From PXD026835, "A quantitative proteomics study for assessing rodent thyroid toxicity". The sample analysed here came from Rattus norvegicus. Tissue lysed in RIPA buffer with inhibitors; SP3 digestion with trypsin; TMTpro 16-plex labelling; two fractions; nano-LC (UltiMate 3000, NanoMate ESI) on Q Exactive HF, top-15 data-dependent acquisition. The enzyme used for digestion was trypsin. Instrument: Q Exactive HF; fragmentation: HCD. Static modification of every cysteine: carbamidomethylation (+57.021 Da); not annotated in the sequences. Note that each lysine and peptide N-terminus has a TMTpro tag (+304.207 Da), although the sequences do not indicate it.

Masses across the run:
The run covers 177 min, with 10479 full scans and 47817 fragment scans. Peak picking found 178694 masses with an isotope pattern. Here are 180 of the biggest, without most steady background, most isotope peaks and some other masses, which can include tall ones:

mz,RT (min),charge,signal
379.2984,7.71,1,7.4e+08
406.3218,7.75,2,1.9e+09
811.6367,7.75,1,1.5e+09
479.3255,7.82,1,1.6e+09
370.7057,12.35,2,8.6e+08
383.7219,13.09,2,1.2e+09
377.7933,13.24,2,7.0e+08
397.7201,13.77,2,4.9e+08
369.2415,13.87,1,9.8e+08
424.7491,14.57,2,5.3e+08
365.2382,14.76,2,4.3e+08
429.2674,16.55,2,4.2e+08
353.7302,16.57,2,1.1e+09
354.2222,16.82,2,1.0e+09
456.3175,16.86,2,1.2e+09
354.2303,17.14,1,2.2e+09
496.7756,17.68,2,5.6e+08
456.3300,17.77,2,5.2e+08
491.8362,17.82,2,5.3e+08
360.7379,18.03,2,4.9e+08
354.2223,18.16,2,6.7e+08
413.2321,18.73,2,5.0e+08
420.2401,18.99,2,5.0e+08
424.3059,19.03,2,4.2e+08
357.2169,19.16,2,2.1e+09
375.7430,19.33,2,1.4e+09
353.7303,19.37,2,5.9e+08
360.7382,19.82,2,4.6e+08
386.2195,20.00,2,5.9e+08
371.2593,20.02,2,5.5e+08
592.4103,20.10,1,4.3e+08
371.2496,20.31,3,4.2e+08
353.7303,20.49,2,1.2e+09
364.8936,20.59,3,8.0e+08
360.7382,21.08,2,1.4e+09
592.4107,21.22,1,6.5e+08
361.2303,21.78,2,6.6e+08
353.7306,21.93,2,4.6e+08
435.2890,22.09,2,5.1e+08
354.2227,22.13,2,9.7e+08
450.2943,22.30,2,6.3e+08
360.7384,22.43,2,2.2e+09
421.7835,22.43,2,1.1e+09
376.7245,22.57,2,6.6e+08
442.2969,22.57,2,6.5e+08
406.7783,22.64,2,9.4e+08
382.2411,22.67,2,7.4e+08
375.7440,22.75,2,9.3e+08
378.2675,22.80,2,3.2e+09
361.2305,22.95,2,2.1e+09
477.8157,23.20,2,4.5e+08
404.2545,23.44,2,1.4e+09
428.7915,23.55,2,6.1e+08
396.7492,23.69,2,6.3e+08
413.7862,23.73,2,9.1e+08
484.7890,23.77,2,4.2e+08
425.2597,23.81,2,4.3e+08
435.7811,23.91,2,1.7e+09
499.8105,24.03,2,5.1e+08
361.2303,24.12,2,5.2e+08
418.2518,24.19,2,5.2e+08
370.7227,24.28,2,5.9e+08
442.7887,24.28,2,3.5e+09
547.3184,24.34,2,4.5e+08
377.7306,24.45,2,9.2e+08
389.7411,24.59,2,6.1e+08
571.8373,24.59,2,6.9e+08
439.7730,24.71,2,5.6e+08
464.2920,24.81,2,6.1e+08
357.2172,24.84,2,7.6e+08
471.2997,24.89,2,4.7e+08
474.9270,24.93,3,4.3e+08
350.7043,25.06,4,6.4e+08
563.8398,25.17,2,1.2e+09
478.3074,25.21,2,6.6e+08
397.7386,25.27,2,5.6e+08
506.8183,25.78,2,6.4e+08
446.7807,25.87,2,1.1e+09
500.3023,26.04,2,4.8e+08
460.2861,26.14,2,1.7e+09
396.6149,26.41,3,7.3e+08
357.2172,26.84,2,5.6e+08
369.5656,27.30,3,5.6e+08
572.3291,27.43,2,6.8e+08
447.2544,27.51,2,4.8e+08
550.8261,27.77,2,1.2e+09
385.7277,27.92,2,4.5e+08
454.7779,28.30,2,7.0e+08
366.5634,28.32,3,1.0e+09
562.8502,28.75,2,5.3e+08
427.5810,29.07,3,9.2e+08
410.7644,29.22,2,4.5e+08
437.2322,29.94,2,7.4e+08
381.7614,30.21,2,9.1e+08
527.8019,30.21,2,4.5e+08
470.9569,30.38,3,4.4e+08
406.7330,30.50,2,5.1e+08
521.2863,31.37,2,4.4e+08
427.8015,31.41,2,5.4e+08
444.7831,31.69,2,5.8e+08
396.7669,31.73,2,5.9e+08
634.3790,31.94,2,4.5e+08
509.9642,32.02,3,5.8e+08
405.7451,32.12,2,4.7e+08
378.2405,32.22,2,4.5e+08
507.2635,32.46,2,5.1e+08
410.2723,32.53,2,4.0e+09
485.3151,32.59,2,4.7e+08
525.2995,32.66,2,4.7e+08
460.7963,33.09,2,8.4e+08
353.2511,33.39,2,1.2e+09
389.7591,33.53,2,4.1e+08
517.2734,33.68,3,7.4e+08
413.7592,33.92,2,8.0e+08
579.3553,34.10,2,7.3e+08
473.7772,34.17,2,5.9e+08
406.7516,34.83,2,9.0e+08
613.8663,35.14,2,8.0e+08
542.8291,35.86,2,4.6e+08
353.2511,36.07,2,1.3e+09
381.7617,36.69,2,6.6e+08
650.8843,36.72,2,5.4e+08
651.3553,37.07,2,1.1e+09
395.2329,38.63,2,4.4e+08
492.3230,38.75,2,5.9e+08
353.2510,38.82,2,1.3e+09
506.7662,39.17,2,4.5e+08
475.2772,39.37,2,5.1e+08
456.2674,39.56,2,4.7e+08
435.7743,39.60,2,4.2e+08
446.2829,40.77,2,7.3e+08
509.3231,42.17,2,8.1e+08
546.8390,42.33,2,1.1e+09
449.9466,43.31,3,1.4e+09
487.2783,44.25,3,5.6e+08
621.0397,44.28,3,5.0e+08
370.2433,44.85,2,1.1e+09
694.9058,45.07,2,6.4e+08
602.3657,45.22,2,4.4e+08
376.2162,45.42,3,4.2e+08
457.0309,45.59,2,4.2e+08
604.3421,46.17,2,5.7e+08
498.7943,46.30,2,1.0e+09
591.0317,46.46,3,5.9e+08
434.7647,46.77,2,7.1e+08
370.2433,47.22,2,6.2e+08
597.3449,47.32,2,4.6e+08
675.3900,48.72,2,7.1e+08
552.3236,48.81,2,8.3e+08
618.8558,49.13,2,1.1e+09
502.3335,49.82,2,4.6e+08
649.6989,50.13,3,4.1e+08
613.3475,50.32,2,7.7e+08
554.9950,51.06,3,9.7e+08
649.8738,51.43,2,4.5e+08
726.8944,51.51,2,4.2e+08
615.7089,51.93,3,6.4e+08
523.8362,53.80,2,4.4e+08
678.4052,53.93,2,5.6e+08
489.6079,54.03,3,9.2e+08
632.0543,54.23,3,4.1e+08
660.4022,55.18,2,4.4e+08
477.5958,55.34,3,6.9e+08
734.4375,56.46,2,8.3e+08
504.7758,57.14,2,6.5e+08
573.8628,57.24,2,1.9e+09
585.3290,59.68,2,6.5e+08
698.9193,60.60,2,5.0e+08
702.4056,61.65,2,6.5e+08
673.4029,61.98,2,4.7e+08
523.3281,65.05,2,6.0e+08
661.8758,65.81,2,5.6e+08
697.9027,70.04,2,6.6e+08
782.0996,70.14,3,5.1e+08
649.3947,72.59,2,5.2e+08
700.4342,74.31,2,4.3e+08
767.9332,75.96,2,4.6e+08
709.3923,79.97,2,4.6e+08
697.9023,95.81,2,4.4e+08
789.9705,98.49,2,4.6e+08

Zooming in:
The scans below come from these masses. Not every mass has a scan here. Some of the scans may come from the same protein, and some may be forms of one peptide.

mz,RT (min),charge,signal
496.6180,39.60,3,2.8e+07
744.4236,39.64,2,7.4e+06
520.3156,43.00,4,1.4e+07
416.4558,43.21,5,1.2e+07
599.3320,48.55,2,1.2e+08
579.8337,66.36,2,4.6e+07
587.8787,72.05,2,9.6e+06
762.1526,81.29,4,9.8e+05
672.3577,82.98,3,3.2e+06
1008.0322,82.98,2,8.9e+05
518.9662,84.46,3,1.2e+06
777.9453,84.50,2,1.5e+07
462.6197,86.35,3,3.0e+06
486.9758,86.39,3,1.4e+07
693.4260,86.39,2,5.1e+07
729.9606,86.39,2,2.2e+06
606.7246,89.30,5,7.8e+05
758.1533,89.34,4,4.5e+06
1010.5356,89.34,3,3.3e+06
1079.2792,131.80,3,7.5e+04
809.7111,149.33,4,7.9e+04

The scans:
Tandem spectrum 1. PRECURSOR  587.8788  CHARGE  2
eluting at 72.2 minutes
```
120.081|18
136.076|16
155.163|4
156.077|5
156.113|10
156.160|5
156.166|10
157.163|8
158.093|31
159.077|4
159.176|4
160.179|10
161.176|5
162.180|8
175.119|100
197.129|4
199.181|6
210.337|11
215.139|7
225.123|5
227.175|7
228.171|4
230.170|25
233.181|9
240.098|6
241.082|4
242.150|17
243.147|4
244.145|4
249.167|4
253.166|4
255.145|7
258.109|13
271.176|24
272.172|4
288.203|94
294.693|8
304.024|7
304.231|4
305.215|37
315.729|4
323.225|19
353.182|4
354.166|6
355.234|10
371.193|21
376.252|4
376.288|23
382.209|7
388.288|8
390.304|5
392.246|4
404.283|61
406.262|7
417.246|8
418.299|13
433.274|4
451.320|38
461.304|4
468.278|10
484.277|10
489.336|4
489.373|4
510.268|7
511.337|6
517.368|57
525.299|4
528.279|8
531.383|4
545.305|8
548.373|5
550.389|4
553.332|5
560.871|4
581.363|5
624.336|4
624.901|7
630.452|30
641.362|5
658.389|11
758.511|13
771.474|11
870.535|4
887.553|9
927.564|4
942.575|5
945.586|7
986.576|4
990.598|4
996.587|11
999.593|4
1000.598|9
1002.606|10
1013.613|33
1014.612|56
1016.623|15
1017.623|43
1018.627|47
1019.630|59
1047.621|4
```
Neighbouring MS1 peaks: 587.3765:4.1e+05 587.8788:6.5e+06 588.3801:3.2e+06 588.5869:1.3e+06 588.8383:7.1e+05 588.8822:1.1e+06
Sequence: VILQELR
Estimated probability: 99%
Source protein: Ubiquitin conjugating enzyme E2 V1 (Ube2v1l1, A0ABK0LZ33)
Explained peaks: 175.119 = y1 +R | 288.203 = y2 +L | 417.246 = y3 +E | 545.305 = y4 +Q | 658.389 = y5 +L | 771.474 = y6 +I | 404.283 = b1 +V | 517.368 = b2 +I | 630.452 = b3 +L | 758.511 = b4 +Q | 887.553 = b5 +E | 158.093 = y1-NH3 | 271.176 = y2-NH3 | 528.279 = y4-NH3 | 641.362 = y5-NH3 | 870.535 = b5-NH3 | 376.288 = a1 | 489.373 = a2 | 353.182 = internal-LQE-H2O | 355.234 = internal-ILQ | 371.193 = internal-LQE | 484.277 = internal-ILQE | 305.215 = whole tag

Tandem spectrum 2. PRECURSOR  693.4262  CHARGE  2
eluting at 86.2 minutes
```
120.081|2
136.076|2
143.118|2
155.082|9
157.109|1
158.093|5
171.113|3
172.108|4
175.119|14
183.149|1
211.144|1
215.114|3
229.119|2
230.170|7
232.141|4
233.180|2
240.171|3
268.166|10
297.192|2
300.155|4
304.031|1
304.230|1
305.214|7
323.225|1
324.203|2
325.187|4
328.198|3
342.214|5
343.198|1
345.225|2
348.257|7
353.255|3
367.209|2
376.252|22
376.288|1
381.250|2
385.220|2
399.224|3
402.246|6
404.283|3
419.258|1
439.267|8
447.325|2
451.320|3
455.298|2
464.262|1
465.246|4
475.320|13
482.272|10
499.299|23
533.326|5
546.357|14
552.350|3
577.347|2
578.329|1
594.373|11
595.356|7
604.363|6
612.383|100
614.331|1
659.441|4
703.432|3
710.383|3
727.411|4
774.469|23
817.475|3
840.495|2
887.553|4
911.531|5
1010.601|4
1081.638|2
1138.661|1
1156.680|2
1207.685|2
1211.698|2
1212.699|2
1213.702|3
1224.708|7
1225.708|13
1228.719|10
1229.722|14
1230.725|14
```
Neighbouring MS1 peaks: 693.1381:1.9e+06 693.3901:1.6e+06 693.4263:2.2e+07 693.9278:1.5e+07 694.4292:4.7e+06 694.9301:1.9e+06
Sequence: AVAIDLPGLGR
Estimated probability: 99%
Source protein: Putative protein-lysine deacylase ABHD14B (Abhd14b, Q6DGG1)
Explained peaks: 175.119 = y1 +R | 232.141 = y2 +G | 345.225 = y3 +L | 402.246 = y4 +G | 499.299 = y5 +P | 612.383 = y6 +L | 727.411 = y7 +D | 840.495 = y8 +I | 911.531 = y9 +A | 1010.601 = y10 +V | 376.252 = b1 +A | 475.320 = b2 +V | 546.357 = b3 +A | 659.441 = b4 +I | 774.469 = b5 +D | 887.553 = b6 +L | 157.109 = y1-H2O | 158.093 = y1-NH3 | 215.114 = y2-NH3 | 328.198 = y3-NH3 | 385.220 = y4-NH3 | 482.272 = y5-NH3 | 595.356 = y6-NH3 | 710.383 = y7-NH3 | 348.257 = a1 | 447.325 = a2 | 143.118 = internal-VA-CO | 155.082 = internal-PG | 171.113 = internal-VA | 183.149 = internal-LP-CO | 211.144 = internal-LP | 229.119 = internal-ID | 268.166 = internal-LPG | 300.155 = internal-AID | 325.187 = internal-PGLG | 381.250 = internal-LPGL | 399.224 = internal-VAID | 305.214 = whole tag

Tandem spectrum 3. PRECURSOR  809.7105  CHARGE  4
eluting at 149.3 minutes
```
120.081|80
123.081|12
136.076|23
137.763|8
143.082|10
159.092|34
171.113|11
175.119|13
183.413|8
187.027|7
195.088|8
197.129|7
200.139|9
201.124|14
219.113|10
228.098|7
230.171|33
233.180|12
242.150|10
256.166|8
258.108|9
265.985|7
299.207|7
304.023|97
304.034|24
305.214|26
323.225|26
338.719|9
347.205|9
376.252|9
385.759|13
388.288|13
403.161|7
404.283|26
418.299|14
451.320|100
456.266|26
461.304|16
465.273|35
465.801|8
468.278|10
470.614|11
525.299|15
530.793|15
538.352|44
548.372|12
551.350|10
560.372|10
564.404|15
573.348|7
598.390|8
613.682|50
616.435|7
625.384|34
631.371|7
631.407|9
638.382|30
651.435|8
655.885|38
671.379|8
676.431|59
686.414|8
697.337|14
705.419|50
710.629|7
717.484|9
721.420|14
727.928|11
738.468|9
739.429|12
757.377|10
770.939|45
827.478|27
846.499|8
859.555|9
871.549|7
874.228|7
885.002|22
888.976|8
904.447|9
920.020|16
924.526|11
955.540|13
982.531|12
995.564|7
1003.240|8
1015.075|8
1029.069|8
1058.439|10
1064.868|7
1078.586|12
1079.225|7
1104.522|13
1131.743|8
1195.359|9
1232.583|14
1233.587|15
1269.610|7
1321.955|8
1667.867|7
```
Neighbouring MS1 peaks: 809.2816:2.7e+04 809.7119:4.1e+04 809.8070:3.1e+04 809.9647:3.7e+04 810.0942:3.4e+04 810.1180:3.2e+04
Sequence: VFPDKDVMLNAAFALAADISSK
Estimated probability: 99%
Source protein: Delta(3,5)-Delta(2,4)-dienoyl-CoA isomerase, mitochondrial (Ech1, Q62651)
Explained peaks: 451.320 = y1 +K | 538.352 = y2 +S | 625.384 = y3 +S | 738.468 = y4 +I | 924.526 = y6 +AD | 995.564 = y7 +A | 404.283 = b1 +V | 551.350 = b2 +F | 655.885 = b6++ | 705.419 = b7++ +V | 770.939 = b8++ +M | 827.478 = b9++ +L | 920.020 = b11++ +NA | 955.540 = b12++ +A | 1029.069 = b13++ +F | 256.166 = internal-ALA | 258.108 = internal-AAD | 120.081 = imm. F | 305.214 = whole tag

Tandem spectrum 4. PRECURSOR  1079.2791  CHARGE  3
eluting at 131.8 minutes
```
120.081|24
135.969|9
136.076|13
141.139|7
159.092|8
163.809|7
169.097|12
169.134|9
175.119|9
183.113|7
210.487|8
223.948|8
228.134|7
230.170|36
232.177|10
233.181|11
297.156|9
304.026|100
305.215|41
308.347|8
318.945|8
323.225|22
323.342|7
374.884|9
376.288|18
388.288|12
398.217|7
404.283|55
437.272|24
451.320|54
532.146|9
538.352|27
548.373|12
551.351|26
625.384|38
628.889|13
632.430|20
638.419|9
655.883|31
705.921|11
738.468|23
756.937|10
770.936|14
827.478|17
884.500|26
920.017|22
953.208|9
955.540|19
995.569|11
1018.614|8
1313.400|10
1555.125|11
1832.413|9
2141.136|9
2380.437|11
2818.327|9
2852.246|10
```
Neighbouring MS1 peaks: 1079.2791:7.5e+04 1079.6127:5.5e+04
The same neutral mass as scan 3, at another charge, but 18 min earlier. The peaks in common include that scan's b9++, b11++, b12++, y1, y2, y3, y4 and y7.
Sequence: VFPDKDVMLNAAFALAADISSK
Estimated probability: 99%
Source protein: Delta(3,5)-Delta(2,4)-dienoyl-CoA isomerase, mitochondrial (Ech1, Q62651)
Explained peaks: 451.320 = y1 +K | 538.352 = y2 +S | 625.384 = y3 +S | 738.468 = y4 +I | 995.569 = y7 +AAD | 404.283 = b1 +V | 551.351 = b2 +F | 655.883 = b6++ | 770.936 = b8++ +VM | 827.478 = b9++ +L | 884.500 = b10++ +N | 920.017 = b11++ +A | 955.540 = b12++ +A | 376.288 = a1 | 228.134 = internal-LN | 120.081 = imm. F | 305.215 = whole tag

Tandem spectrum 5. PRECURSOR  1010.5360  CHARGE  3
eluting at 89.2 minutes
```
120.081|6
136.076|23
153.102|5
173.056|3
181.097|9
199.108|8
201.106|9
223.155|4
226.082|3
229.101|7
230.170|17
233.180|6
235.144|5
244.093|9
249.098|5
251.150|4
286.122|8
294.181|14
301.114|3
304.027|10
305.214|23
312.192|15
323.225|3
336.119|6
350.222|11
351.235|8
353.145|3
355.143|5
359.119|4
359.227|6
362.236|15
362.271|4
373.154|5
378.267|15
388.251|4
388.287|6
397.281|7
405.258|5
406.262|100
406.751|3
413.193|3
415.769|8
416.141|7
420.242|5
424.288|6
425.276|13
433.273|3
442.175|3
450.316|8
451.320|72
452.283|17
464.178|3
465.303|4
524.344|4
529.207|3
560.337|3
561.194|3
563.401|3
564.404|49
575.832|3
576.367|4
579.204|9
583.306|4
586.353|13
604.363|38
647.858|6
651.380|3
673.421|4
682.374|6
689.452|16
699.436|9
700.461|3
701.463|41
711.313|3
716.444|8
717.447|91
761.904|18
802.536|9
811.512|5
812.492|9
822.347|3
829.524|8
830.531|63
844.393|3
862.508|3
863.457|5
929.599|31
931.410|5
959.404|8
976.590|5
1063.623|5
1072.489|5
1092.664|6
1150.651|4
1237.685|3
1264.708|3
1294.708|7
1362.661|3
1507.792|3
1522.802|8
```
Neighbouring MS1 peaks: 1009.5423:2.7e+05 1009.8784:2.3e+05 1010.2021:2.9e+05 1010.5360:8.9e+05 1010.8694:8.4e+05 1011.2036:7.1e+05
Sequence: TPTLIVYGDQDPMGSSSFQHLK
Estimated probability: 99%
Source protein: Putative protein-lysine deacylase ABHD14B (Abhd14b, Q6DGG1)
Explained peaks: 451.320 = y1 +K | 564.404 = y2 +L | 701.463 = y3 +H | 351.235 = y3++ | 829.524 = y4 +Q | 976.590 = y5 +F | 1063.623 = y6 +S | 1150.651 = y7 +S | 575.832 = y7++ | 1237.685 = y8 +S | 1294.708 = y9 +G | 647.858 = y9++ | 1522.802 = y11 +PM | 761.904 = y11++ | 406.262 = b1 +T | 604.363 = b3 +PT | 717.447 = b4 +L | 830.531 = b5 +I | 929.599 = b6 +V | 1092.664 = b7 +Y | 1264.708 = b9 +GD | 1507.792 = b11 +QD | 811.512 = y4-H2O | 812.492 = y4-NH3 | 406.751 = y4-NH3++ | 586.353 = b3-H2O | 699.436 = b4-H2O | 378.267 = a1 | 576.367 = a3 | 689.452 = a4 | 802.536 = a5 | 173.056 = internal-GD | 181.097 = internal-PT-H2O | 199.108 = internal-PT | 201.106 = internal-PM-CO | 223.155 = internal-HL-CO | 229.101 = internal-PM | 244.093 = internal-DQ | 251.150 = internal-HL | 286.122 = internal-PMG | 294.181 = internal-PTL-H2O | 301.114 = internal-GDQ | 312.192 = internal-PTL | 336.119 = internal-YGD | 359.119 = internal-DQD | 373.154 = internal-PMGS | 413.193 = internal-FQH | 416.141 = internal-GDQD | 425.276 = internal-PTLI | 464.178 = internal-YGDQ | 524.344 = internal-PTLIV | 120.081 = imm. F | 136.076 = imm. Y | 305.214 = whole tag

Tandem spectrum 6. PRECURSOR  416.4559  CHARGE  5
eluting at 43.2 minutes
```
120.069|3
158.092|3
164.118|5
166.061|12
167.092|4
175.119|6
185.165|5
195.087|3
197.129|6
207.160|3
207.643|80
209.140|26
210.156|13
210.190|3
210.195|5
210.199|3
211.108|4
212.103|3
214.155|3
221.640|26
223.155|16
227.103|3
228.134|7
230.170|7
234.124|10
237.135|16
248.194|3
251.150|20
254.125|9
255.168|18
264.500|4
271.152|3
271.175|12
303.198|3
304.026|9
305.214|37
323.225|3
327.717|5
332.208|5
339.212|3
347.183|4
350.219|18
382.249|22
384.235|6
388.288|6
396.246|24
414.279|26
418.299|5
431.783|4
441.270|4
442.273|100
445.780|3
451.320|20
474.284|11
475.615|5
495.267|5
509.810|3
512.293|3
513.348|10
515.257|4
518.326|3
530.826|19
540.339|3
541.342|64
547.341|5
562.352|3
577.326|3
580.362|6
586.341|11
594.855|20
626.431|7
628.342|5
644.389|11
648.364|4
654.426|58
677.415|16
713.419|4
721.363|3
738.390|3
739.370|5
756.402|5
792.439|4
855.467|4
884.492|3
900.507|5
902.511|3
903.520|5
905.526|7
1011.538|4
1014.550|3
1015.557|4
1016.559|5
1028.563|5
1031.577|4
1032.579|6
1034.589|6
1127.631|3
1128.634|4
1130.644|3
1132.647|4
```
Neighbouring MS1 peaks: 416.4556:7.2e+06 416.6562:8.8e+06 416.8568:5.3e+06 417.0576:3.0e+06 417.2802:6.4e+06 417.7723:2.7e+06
Sequence: HVLHVQLNRPEK
Estimated probability: 99%
Source protein: Delta(3,5)-Delta(2,4)-dienoyl-CoA isomerase, mitochondrial (Ech1, Q62651)
Explained peaks: 451.320 = y1 +K | 580.362 = y2 +E | 677.415 = y3 +P | 339.212 = y3++ | 474.284 = y5++ +NR | 530.826 = y6++ +L | 594.855 = y7++ +Q | 644.389 = y8++ +V | 475.615 = y9+++ +H | 442.273 = b1 +H | 221.640 = b1++ | 541.342 = b2 +V | 271.175 = b2++ | 654.426 = b3 +L | 327.717 = b3++ | 396.246 = b4++ +H | 264.500 = b4+++ | 445.780 = b5++ +V | 509.810 = b6++ +Q | 562.352 = y2-H2O | 586.341 = y7-NH3++ | 414.279 = a1 | 513.348 = a2 | 626.431 = a3 | 209.140 = internal-HV-CO | 223.155 = internal-LH-CO | 227.103 = internal-PE | 228.134 = internal-VQ | 237.135 = internal-HV | 251.150 = internal-LH | 271.152 = internal-NR | 350.219 = internal-VLH | 384.235 = internal-LNR | 512.293 = internal-QLNR | 305.214 = whole tag

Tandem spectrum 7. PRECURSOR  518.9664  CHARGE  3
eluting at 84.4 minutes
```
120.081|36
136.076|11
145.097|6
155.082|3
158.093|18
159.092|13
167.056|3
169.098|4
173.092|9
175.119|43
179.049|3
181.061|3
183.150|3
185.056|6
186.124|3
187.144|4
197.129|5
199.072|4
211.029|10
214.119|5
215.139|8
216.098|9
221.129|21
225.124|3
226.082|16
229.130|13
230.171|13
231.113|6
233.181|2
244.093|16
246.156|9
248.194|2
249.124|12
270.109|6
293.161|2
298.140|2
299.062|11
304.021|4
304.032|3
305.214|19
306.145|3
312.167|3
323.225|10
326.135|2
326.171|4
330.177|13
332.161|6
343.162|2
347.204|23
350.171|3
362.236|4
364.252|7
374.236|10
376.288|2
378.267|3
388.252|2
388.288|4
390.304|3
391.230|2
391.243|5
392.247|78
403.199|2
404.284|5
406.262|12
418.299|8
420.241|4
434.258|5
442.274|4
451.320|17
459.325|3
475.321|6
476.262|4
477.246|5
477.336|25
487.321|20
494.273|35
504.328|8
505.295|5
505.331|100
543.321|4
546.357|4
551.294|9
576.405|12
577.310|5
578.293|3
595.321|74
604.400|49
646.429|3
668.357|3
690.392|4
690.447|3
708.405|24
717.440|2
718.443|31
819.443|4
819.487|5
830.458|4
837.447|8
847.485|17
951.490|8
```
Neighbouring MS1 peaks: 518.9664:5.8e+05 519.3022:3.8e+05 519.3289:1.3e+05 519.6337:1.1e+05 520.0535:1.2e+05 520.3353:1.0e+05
Sequence: SLVNELTFTAR
Estimated probability: 99%
Source protein: Delta(3,5)-Delta(2,4)-dienoyl-CoA isomerase, mitochondrial (Ech1, Q62651)
Explained peaks: 175.119 = y1 +R | 246.156 = y2 +A | 347.204 = y3 +T | 494.273 = y4 +F | 595.321 = y5 +T | 708.405 = y6 +L | 837.447 = y7 +E | 951.490 = y8 +N | 392.247 = b1 +S | 505.331 = b2 +L | 604.400 = b3 +V | 718.443 = b4 +N | 847.485 = b5 +E | 158.093 = y1-NH3 | 229.130 = y2-NH3 | 330.177 = y3-NH3 | 476.262 = y4-H2O | 477.246 = y4-NH3 | 577.310 = y5-H2O | 578.293 = y5-NH3 | 690.392 = y6-H2O | 819.443 = y7-H2O | 487.321 = b2-H2O | 830.458 = b5-NH3 | 364.252 = a1 | 477.336 = a2 | 576.405 = a3 | 690.447 = a4 | 819.487 = a5 | 145.097 = internal-TA-CO | 155.082 = internal-TA-H2O | 173.092 = internal-TA | 186.124 = internal-VN-CO | 187.144 = internal-LT-CO | 197.129 = internal-LT-H2O | 214.119 = internal-VN | 215.139 = internal-LT | 216.098 = internal-NE-CO | 221.129 = internal-TF-CO | 226.082 = internal-NE-H2O | 231.113 = internal-TF-H2O | 244.093 = internal-NE | 249.124 = internal-TF | 332.161 = internal-TFT-H2O | 343.162 = internal-VNE | 350.171 = internal-TFT | 120.081 = imm. F | 305.214 = whole tag

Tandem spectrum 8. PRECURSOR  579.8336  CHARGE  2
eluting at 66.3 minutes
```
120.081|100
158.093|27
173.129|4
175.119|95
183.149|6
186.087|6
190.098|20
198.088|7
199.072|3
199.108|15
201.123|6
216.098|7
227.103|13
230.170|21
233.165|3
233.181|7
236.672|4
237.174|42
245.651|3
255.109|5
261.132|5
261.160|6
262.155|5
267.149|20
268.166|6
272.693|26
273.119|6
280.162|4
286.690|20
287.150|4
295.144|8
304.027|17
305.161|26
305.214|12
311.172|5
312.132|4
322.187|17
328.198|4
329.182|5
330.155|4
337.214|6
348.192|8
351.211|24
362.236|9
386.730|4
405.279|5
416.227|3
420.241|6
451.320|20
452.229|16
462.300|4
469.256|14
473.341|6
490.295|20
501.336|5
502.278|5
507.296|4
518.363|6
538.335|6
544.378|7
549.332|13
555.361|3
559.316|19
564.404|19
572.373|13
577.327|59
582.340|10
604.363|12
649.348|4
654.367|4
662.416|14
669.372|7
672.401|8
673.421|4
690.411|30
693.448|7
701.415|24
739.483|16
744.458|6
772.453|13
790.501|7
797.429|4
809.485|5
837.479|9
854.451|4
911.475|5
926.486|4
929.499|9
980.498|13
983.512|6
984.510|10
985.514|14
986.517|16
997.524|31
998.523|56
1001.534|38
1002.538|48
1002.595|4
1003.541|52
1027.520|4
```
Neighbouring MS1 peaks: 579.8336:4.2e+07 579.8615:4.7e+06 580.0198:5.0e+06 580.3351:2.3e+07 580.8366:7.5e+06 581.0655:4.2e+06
Sequence: GQSLFFR
Estimated probability: 99%
Source protein: Putative protein-lysine deacylase ABHD14B (Abhd14b, Q6DGG1)
Explained peaks: 175.119 = y1 +R | 322.187 = y2 +F | 469.256 = y3 +F | 582.340 = y4 +L | 669.372 = y5 +S | 797.429 = y6 +Q | 362.236 = b1 +G | 490.295 = b2 +Q | 577.327 = b3 +S | 690.411 = b4 +L | 837.479 = b5 +F | 158.093 = y1-NH3 | 305.161 = y2-NH3 | 452.229 = y3-NH3 | 559.316 = b3-H2O | 672.401 = b4-H2O | 462.300 = a2 | 549.332 = a3 | 662.416 = a4 | 809.485 = a5 | 311.172 = internal-QSL-H2O | 329.182 = internal-QSL | 348.192 = internal-SLF | 120.081 = imm. F | 305.214 = whole tag
Likely co-fragmented peptide: DLAPIGIR/2 at m/z 579.86, with 555.361 = y5 | 604.363 = b3 | 701.415 = b4 | 739.483 = y7

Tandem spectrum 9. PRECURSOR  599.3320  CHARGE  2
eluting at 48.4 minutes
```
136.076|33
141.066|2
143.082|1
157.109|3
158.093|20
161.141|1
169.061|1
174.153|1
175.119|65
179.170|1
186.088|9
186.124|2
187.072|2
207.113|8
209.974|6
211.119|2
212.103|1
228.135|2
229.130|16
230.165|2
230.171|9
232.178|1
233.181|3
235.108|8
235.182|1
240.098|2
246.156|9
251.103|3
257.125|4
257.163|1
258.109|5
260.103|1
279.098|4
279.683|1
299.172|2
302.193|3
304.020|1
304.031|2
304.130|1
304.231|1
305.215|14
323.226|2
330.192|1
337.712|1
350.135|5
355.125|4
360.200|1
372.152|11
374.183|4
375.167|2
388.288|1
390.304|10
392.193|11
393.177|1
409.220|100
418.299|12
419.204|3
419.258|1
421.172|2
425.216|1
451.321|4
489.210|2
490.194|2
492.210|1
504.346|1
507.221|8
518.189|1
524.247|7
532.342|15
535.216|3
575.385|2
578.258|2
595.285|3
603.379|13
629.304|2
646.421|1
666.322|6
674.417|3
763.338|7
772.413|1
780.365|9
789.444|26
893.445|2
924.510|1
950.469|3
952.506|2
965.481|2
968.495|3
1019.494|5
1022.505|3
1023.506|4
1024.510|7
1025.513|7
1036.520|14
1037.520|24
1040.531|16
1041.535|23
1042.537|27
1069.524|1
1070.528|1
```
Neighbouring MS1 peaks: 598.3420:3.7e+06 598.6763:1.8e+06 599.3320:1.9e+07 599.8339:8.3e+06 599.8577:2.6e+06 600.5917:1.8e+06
Sequence: INAADYAR
Estimated probability: 99%
Source protein: Putative protein-lysine deacylase ABHD14B (Abhd14b, Q6DGG1)
Explained peaks: 175.119 = y1 +R | 246.156 = y2 +A | 409.220 = y3 +Y | 524.247 = y4 +D | 595.285 = y5 +A | 666.322 = y6 +A | 780.365 = y7 +N | 418.299 = b1 +I | 532.342 = b2 +N | 603.379 = b3 +A | 674.417 = b4 +A | 789.444 = b5 +D | 952.506 = b6 +Y | 157.109 = y1-H2O | 158.093 = y1-NH3 | 229.130 = y2-NH3 | 392.193 = y3-NH3 | 507.221 = y4-NH3 | 578.258 = y5-NH3 | 763.338 = y7-NH3 | 772.413 = b5-NH3 | 390.304 = a1 | 504.346 = a2 | 575.385 = a3 | 646.421 = a4 | 924.510 = a6 | 143.082 = internal-AA | 186.088 = internal-NA | 187.072 = internal-AD | 207.113 = internal-YA-CO | 235.108 = internal-YA | 251.103 = internal-DY-CO | 257.125 = internal-NAA | 258.109 = internal-AAD | 279.098 = internal-DY | 350.135 = internal-ADY | 372.152 = internal-NAAD | 421.172 = internal-AADY | 136.076 = imm. Y | 305.215 = whole tag

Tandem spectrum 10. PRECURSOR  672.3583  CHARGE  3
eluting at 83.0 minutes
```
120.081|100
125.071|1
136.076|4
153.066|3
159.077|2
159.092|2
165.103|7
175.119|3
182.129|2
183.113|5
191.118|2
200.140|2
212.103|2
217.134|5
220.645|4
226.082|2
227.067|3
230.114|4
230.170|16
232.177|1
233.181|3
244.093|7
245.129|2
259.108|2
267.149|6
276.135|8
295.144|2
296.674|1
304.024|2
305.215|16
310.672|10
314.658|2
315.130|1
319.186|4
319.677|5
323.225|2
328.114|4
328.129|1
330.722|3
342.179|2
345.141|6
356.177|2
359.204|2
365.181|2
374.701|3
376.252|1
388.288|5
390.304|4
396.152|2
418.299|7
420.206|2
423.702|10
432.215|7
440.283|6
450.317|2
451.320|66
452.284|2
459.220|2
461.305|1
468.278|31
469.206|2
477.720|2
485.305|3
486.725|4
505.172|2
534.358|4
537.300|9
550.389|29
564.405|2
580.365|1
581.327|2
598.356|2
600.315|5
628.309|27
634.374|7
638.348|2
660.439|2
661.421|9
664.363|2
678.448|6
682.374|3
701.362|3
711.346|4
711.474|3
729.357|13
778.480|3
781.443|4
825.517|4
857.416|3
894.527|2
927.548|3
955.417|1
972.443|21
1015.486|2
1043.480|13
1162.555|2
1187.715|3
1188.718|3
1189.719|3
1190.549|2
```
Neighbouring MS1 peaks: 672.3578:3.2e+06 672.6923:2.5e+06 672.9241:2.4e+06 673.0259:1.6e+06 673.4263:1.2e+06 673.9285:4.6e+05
Sequence: YCTQDAFFQVK
Estimated probability: 99%
Source protein: Delta(3,5)-Delta(2,4)-dienoyl-CoA isomerase, mitochondrial (Ech1, Q62651)
Explained peaks: 451.320 = y1 +K | 550.389 = y2 +V | 678.448 = y3 +Q | 825.517 = y4 +F | 468.278 = b1 +Y | 628.309 = b2 +C | 729.357 = b3 +T | 857.416 = b4 +Q | 972.443 = b5 +D | 1043.480 = b6 +A | 1190.549 = b7 +F | 660.439 = y3-H2O | 661.421 = y3-NH3 | 711.346 = b3-H2O | 955.417 = b5-NH3 | 440.283 = a1 | 600.315 = a2 | 701.362 = a3 | 1015.486 = a6 | 1162.555 = a7 | 212.103 = internal-TQ-H2O | 230.114 = internal-TQ | 244.093 = internal-QD | 267.149 = internal-FF-CO | 276.135 = internal-FQ | 295.144 = internal-FF | 315.130 = internal-QDA | 345.141 = internal-TQD | 505.172 = internal-CTQD | 120.081 = imm. F | 136.076 = imm. Y | 305.215 = whole tag

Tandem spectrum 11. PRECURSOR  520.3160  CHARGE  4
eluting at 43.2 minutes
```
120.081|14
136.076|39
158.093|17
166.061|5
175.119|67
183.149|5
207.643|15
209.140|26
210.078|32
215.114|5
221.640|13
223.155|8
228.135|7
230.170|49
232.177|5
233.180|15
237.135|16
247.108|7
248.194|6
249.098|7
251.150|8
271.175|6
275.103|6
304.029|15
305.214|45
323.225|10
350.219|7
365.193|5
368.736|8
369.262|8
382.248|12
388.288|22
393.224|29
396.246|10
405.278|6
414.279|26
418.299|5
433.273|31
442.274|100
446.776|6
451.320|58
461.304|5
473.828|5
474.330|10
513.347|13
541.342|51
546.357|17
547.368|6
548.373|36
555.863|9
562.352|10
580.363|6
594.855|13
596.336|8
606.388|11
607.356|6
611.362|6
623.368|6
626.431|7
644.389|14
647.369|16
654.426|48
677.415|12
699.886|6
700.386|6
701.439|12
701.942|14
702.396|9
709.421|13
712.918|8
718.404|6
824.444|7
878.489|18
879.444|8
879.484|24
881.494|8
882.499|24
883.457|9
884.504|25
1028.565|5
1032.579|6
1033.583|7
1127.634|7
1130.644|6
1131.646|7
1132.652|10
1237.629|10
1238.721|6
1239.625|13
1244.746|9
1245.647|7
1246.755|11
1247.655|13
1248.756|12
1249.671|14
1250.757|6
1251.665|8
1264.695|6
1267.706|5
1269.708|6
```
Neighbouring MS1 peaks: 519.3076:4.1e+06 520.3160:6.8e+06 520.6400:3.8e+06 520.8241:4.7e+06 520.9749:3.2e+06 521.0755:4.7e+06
Same neutral mass as scan 6, in a different charge state and at about the same time. Shared peaks include that scan's b2++, b3, b4++, y1, y2, y3, y7++ and y8++.
Sequence: HVLHVQLNRPEK
Estimated probability: 99%
Source protein: Delta(3,5)-Delta(2,4)-dienoyl-CoA isomerase, mitochondrial (Ech1, Q62651)
Explained peaks: 451.320 = y1 +K | 580.363 = y2 +E | 677.415 = y3 +P | 594.855 = y7++ | 644.389 = y8++ +V | 712.918 = y9++ +H | 442.274 = b1 +H | 221.640 = b1++ | 541.342 = b2 +V | 271.175 = b2++ | 654.426 = b3 +L | 396.246 = b4++ +H | 623.368 = b8++ | 562.352 = y2-H2O | 414.279 = a1 | 513.347 = a2 | 626.431 = a3 | 350.219 = internal-VLH | 365.193 = internal-HVQ | 305.214 = whole tag

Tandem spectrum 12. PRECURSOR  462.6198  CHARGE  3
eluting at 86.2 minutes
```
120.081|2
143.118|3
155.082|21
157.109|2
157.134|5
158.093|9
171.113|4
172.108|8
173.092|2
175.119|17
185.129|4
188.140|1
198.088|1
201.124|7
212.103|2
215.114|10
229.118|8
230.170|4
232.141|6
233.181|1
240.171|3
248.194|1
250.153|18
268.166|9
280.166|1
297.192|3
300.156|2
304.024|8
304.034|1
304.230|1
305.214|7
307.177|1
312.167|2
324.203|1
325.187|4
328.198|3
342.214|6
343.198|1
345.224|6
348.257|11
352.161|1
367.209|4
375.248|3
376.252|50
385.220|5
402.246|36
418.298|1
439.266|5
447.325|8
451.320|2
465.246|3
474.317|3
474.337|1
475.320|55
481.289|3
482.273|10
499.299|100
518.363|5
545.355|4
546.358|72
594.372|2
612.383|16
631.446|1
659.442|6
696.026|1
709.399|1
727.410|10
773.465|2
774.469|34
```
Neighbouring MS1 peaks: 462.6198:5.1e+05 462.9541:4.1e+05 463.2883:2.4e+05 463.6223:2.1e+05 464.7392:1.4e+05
The same neutral mass as scan 2, at another charge and at about the same time. Recurring here: scan 2's b5, y1, y2, y3, y4, y5, y6 and y7.
Sequence: AVAIDLPGLGR
Estimated probability: 99%
Source protein: Putative protein-lysine deacylase ABHD14B (Abhd14b, Q6DGG1)
Explained peaks: 175.119 = y1 +R | 232.141 = y2 +G | 345.224 = y3 +L | 402.246 = y4 +G | 499.299 = y5 +P | 250.153 = y5++ | 612.383 = y6 +L | 727.410 = y7 +D | 376.252 = b1 +A | 475.320 = b2 +V | 546.358 = b3 +A | 659.442 = b4 +I | 774.469 = b5 +D | 157.109 = y1-H2O | 158.093 = y1-NH3 | 215.114 = y2-NH3 | 328.198 = y3-NH3 | 385.220 = y4-NH3 | 482.273 = y5-NH3 | 709.399 = y7-H2O | 348.257 = a1 | 447.325 = a2 | 518.363 = a3 | 631.446 = a4 | 143.118 = internal-VA-CO | 155.082 = internal-PG | 157.134 = internal-AI-CO | 171.113 = internal-VA | 185.129 = internal-AI | 201.124 = internal-ID-CO | 229.118 = internal-ID | 268.166 = internal-LPG | 300.156 = internal-AID | 325.187 = internal-PGLG | 305.214 = whole tag

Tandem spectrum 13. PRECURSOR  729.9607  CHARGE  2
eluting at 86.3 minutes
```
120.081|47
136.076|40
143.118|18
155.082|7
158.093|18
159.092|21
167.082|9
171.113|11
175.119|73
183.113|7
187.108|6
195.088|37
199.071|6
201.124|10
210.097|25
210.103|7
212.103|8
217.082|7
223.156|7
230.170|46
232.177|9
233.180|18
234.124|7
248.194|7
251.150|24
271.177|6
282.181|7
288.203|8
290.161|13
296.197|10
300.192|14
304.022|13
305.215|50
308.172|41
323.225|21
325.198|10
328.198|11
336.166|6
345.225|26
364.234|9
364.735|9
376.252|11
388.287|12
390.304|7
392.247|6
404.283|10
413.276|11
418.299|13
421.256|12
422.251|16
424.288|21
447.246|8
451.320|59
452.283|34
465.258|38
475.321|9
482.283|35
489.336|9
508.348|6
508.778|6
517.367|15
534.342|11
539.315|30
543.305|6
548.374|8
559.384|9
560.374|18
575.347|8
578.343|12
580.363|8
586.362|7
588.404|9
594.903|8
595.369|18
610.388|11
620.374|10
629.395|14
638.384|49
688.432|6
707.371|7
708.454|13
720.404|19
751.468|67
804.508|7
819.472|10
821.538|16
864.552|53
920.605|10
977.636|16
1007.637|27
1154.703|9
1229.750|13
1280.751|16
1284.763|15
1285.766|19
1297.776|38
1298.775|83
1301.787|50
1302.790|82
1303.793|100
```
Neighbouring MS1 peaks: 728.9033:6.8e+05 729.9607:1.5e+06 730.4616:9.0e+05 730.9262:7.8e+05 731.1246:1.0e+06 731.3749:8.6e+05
Sequence: FSVLLLHGIR
Estimated probability: 99%
Source protein: Putative protein-lysine deacylase ABHD14B (Abhd14b, Q6DGG1)
Explained peaks: 175.119 = y1 +R | 288.203 = y2 +I | 345.225 = y3 +G | 482.283 = y4 +H | 595.369 = y5 +L | 708.454 = y6 +L | 821.538 = y7 +L | 920.605 = y8 +V | 1007.637 = y9 +S | 452.283 = b1 +F | 539.315 = b2 +S | 638.384 = b3 +V | 751.468 = b4 +L | 864.552 = b5 +L | 977.636 = b6 +L | 586.362 = b8++ +HG | 158.093 = y1-NH3 | 271.177 = y2-NH3 | 328.198 = y3-NH3 | 465.258 = y4-NH3 | 578.343 = y5-NH3 | 804.508 = y7-NH3 | 620.374 = b3-H2O | 424.288 = a1 | 610.388 = a3 | 282.181 = internal-SVL-H2O | 300.192 = internal-SVL | 308.172 = internal-LHG | 364.234 = internal-LLH | 413.276 = internal-SVLL | 421.256 = internal-LLHG | 120.081 = imm. F | 305.215 = whole tag

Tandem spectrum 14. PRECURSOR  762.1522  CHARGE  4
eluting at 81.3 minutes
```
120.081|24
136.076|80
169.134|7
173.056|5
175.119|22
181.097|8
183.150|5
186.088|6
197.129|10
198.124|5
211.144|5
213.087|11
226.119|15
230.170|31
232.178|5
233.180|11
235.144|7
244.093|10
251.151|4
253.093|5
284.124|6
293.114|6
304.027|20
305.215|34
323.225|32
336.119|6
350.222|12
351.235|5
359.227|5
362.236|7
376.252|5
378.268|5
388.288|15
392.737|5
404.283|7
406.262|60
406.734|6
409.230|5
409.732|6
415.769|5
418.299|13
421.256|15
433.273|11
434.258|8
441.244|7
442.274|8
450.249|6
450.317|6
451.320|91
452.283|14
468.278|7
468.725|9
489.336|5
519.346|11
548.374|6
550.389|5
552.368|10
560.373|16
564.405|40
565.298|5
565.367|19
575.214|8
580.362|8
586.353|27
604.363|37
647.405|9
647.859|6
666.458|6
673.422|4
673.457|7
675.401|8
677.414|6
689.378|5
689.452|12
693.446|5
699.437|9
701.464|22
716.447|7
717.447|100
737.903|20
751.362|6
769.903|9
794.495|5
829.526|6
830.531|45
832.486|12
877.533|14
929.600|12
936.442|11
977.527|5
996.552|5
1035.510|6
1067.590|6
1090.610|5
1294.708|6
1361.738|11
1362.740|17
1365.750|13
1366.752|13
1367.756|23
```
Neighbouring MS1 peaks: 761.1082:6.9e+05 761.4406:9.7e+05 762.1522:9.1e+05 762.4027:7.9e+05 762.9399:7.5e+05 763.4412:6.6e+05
Against scan 5, this peptide measures about 15.99 Da heavier. Shared peaks include scan 5's b6, y1, y2, y3, y3++, y4, y9 and y9++. Shifted by that mass, divided by the ion's charge: that scan's y11++ to 769.903.
Sequence: TPTLIVYGDQDPM[+15.9949]GSSSFQHLK
Estimated probability: 99%
Source protein: Putative protein-lysine deacylase ABHD14B (Abhd14b, Q6DGG1)
Explained peaks: 451.320 = y1 +K | 564.405 = y2 +L | 701.464 = y3 +H | 351.235 = y3++ | 829.526 = y4 +Q | 1294.708 = y9 | 647.859 = y9++ | 769.903 = y11++ +PM[+15.9949] | 406.262 = b1 +T | 604.363 = b3 +PT | 717.447 = b4 +L | 830.531 = b5 +I | 929.600 = b6 +V | 737.903 = y11-CH4SO++ | 586.353 = b3-H2O | 699.437 = b4-H2O | 378.268 = a1 | 689.452 = a4 | 173.056 = internal-GD | 213.087 = internal-DP | 244.093 = internal-DQ | 251.151 = internal-HL | 336.119 = internal-YGD | 120.081 = imm. F | 136.076 = imm. Y | 305.215 = whole tag

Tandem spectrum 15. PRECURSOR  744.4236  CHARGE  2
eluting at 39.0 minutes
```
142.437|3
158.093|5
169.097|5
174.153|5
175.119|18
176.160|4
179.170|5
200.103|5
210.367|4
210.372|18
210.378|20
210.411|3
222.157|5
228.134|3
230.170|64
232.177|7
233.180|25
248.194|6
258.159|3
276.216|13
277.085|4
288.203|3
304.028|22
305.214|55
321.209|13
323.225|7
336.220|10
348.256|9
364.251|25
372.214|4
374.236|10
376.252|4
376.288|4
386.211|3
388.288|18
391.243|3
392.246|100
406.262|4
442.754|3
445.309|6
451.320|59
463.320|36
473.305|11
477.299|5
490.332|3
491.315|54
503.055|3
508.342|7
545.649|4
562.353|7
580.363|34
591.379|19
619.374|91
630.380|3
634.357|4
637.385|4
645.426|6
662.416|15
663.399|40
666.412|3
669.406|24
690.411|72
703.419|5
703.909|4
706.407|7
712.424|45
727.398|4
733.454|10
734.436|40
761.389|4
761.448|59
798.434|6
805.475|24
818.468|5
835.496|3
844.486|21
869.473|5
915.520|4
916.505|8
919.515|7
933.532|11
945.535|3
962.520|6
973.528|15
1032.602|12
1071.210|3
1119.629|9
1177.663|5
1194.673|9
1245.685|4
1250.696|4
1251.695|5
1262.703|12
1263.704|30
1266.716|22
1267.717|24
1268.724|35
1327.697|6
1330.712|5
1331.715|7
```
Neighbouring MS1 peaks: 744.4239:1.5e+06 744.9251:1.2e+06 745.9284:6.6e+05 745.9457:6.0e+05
Sequence: SVQAAM[+15.9949]EK
Estimated probability: 99%
Source protein: Delta(3,5)-Delta(2,4)-dienoyl-CoA isomerase, mitochondrial (Ech1, Q62651)
Explained peaks: 451.320 = y1 +K | 580.363 = y2 +E | 727.398 = y3 +M[+15.9949] | 798.434 = y4 +A | 869.473 = y5 +A | 392.246 = b1 +S | 491.315 = b2 +V | 619.374 = b3 +Q | 690.411 = b4 +A | 761.448 = b5 +A | 562.353 = y2-H2O | 663.399 = y3-CH4SO | 734.436 = y4-CH4SO | 805.475 = y5-CH4SO | 933.532 = y6-CH4SO | 1032.602 = y7-CH4SO | 473.305 = b2-H2O | 844.486 = b6-CH4SO | 973.528 = b7-CH4SO | 364.251 = a1 | 463.320 = a2 | 591.379 = a3 | 662.416 = a4 | 733.454 = a5 | 712.424 = precursor-CH4SO++ | 305.214 = whole tag

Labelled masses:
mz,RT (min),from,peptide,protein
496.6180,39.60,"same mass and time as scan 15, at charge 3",SVQAAM[+15.9949]EK,Ech1
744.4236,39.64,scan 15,SVQAAM[+15.9949]EK,Ech1
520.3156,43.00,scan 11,HVLHVQLNRPEK,Ech1
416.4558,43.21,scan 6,HVLHVQLNRPEK,Ech1
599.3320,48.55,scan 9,INAADYAR,Abhd14b
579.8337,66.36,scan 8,GQSLFFR,Abhd14b
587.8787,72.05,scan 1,VILQELR,Ube2v1l1
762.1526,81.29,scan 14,TPTLIVYGDQDPM[+15.9949]GSSSFQHLK,Abhd14b
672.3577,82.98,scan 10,YCTQDAFFQVK,Ech1
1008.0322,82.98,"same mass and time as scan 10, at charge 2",YCTQDAFFQVK,Ech1
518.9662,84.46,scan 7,SLVNELTFTAR,Ech1
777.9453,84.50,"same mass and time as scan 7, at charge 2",SLVNELTFTAR,Ech1
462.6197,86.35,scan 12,AVAIDLPGLGR,Abhd14b
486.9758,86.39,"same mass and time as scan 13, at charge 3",FSVLLLHGIR,Abhd14b
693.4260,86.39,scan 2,AVAIDLPGLGR,Abhd14b
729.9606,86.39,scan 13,FSVLLLHGIR,Abhd14b
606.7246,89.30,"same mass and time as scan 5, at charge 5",TPTLIVYGDQDPMGSSSFQHLK,Abhd14b
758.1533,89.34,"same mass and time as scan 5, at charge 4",TPTLIVYGDQDPMGSSSFQHLK,Abhd14b
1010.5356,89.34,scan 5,TPTLIVYGDQDPMGSSSFQHLK,Abhd14b
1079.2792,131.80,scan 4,VFPDKDVMLNAAFALAADISSK,Ech1
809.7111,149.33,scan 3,VFPDKDVMLNAAFALAADISSK,Ech1

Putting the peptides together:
- Scans 2, 5, 8, 9, 12, 13 and 14: 5 peptides of Putative protein-lysine deacylase ABHD14B (Abhd14b, Q6DGG1). These scans cover residues 15-21, 33-42, 64-74, 142-149 and 152-173 of its 210 residues.
- Scans 3, 4, 6, 7, 10, 11 and 15: 5 peptides of Delta(3,5)-Delta(2,4)-dienoyl-CoA isomerase, mitochondrial (Ech1, Q62651). These scans cover residues 65-76, 185-195, 219-229, 245-266 and 309-316 of its 327 residues.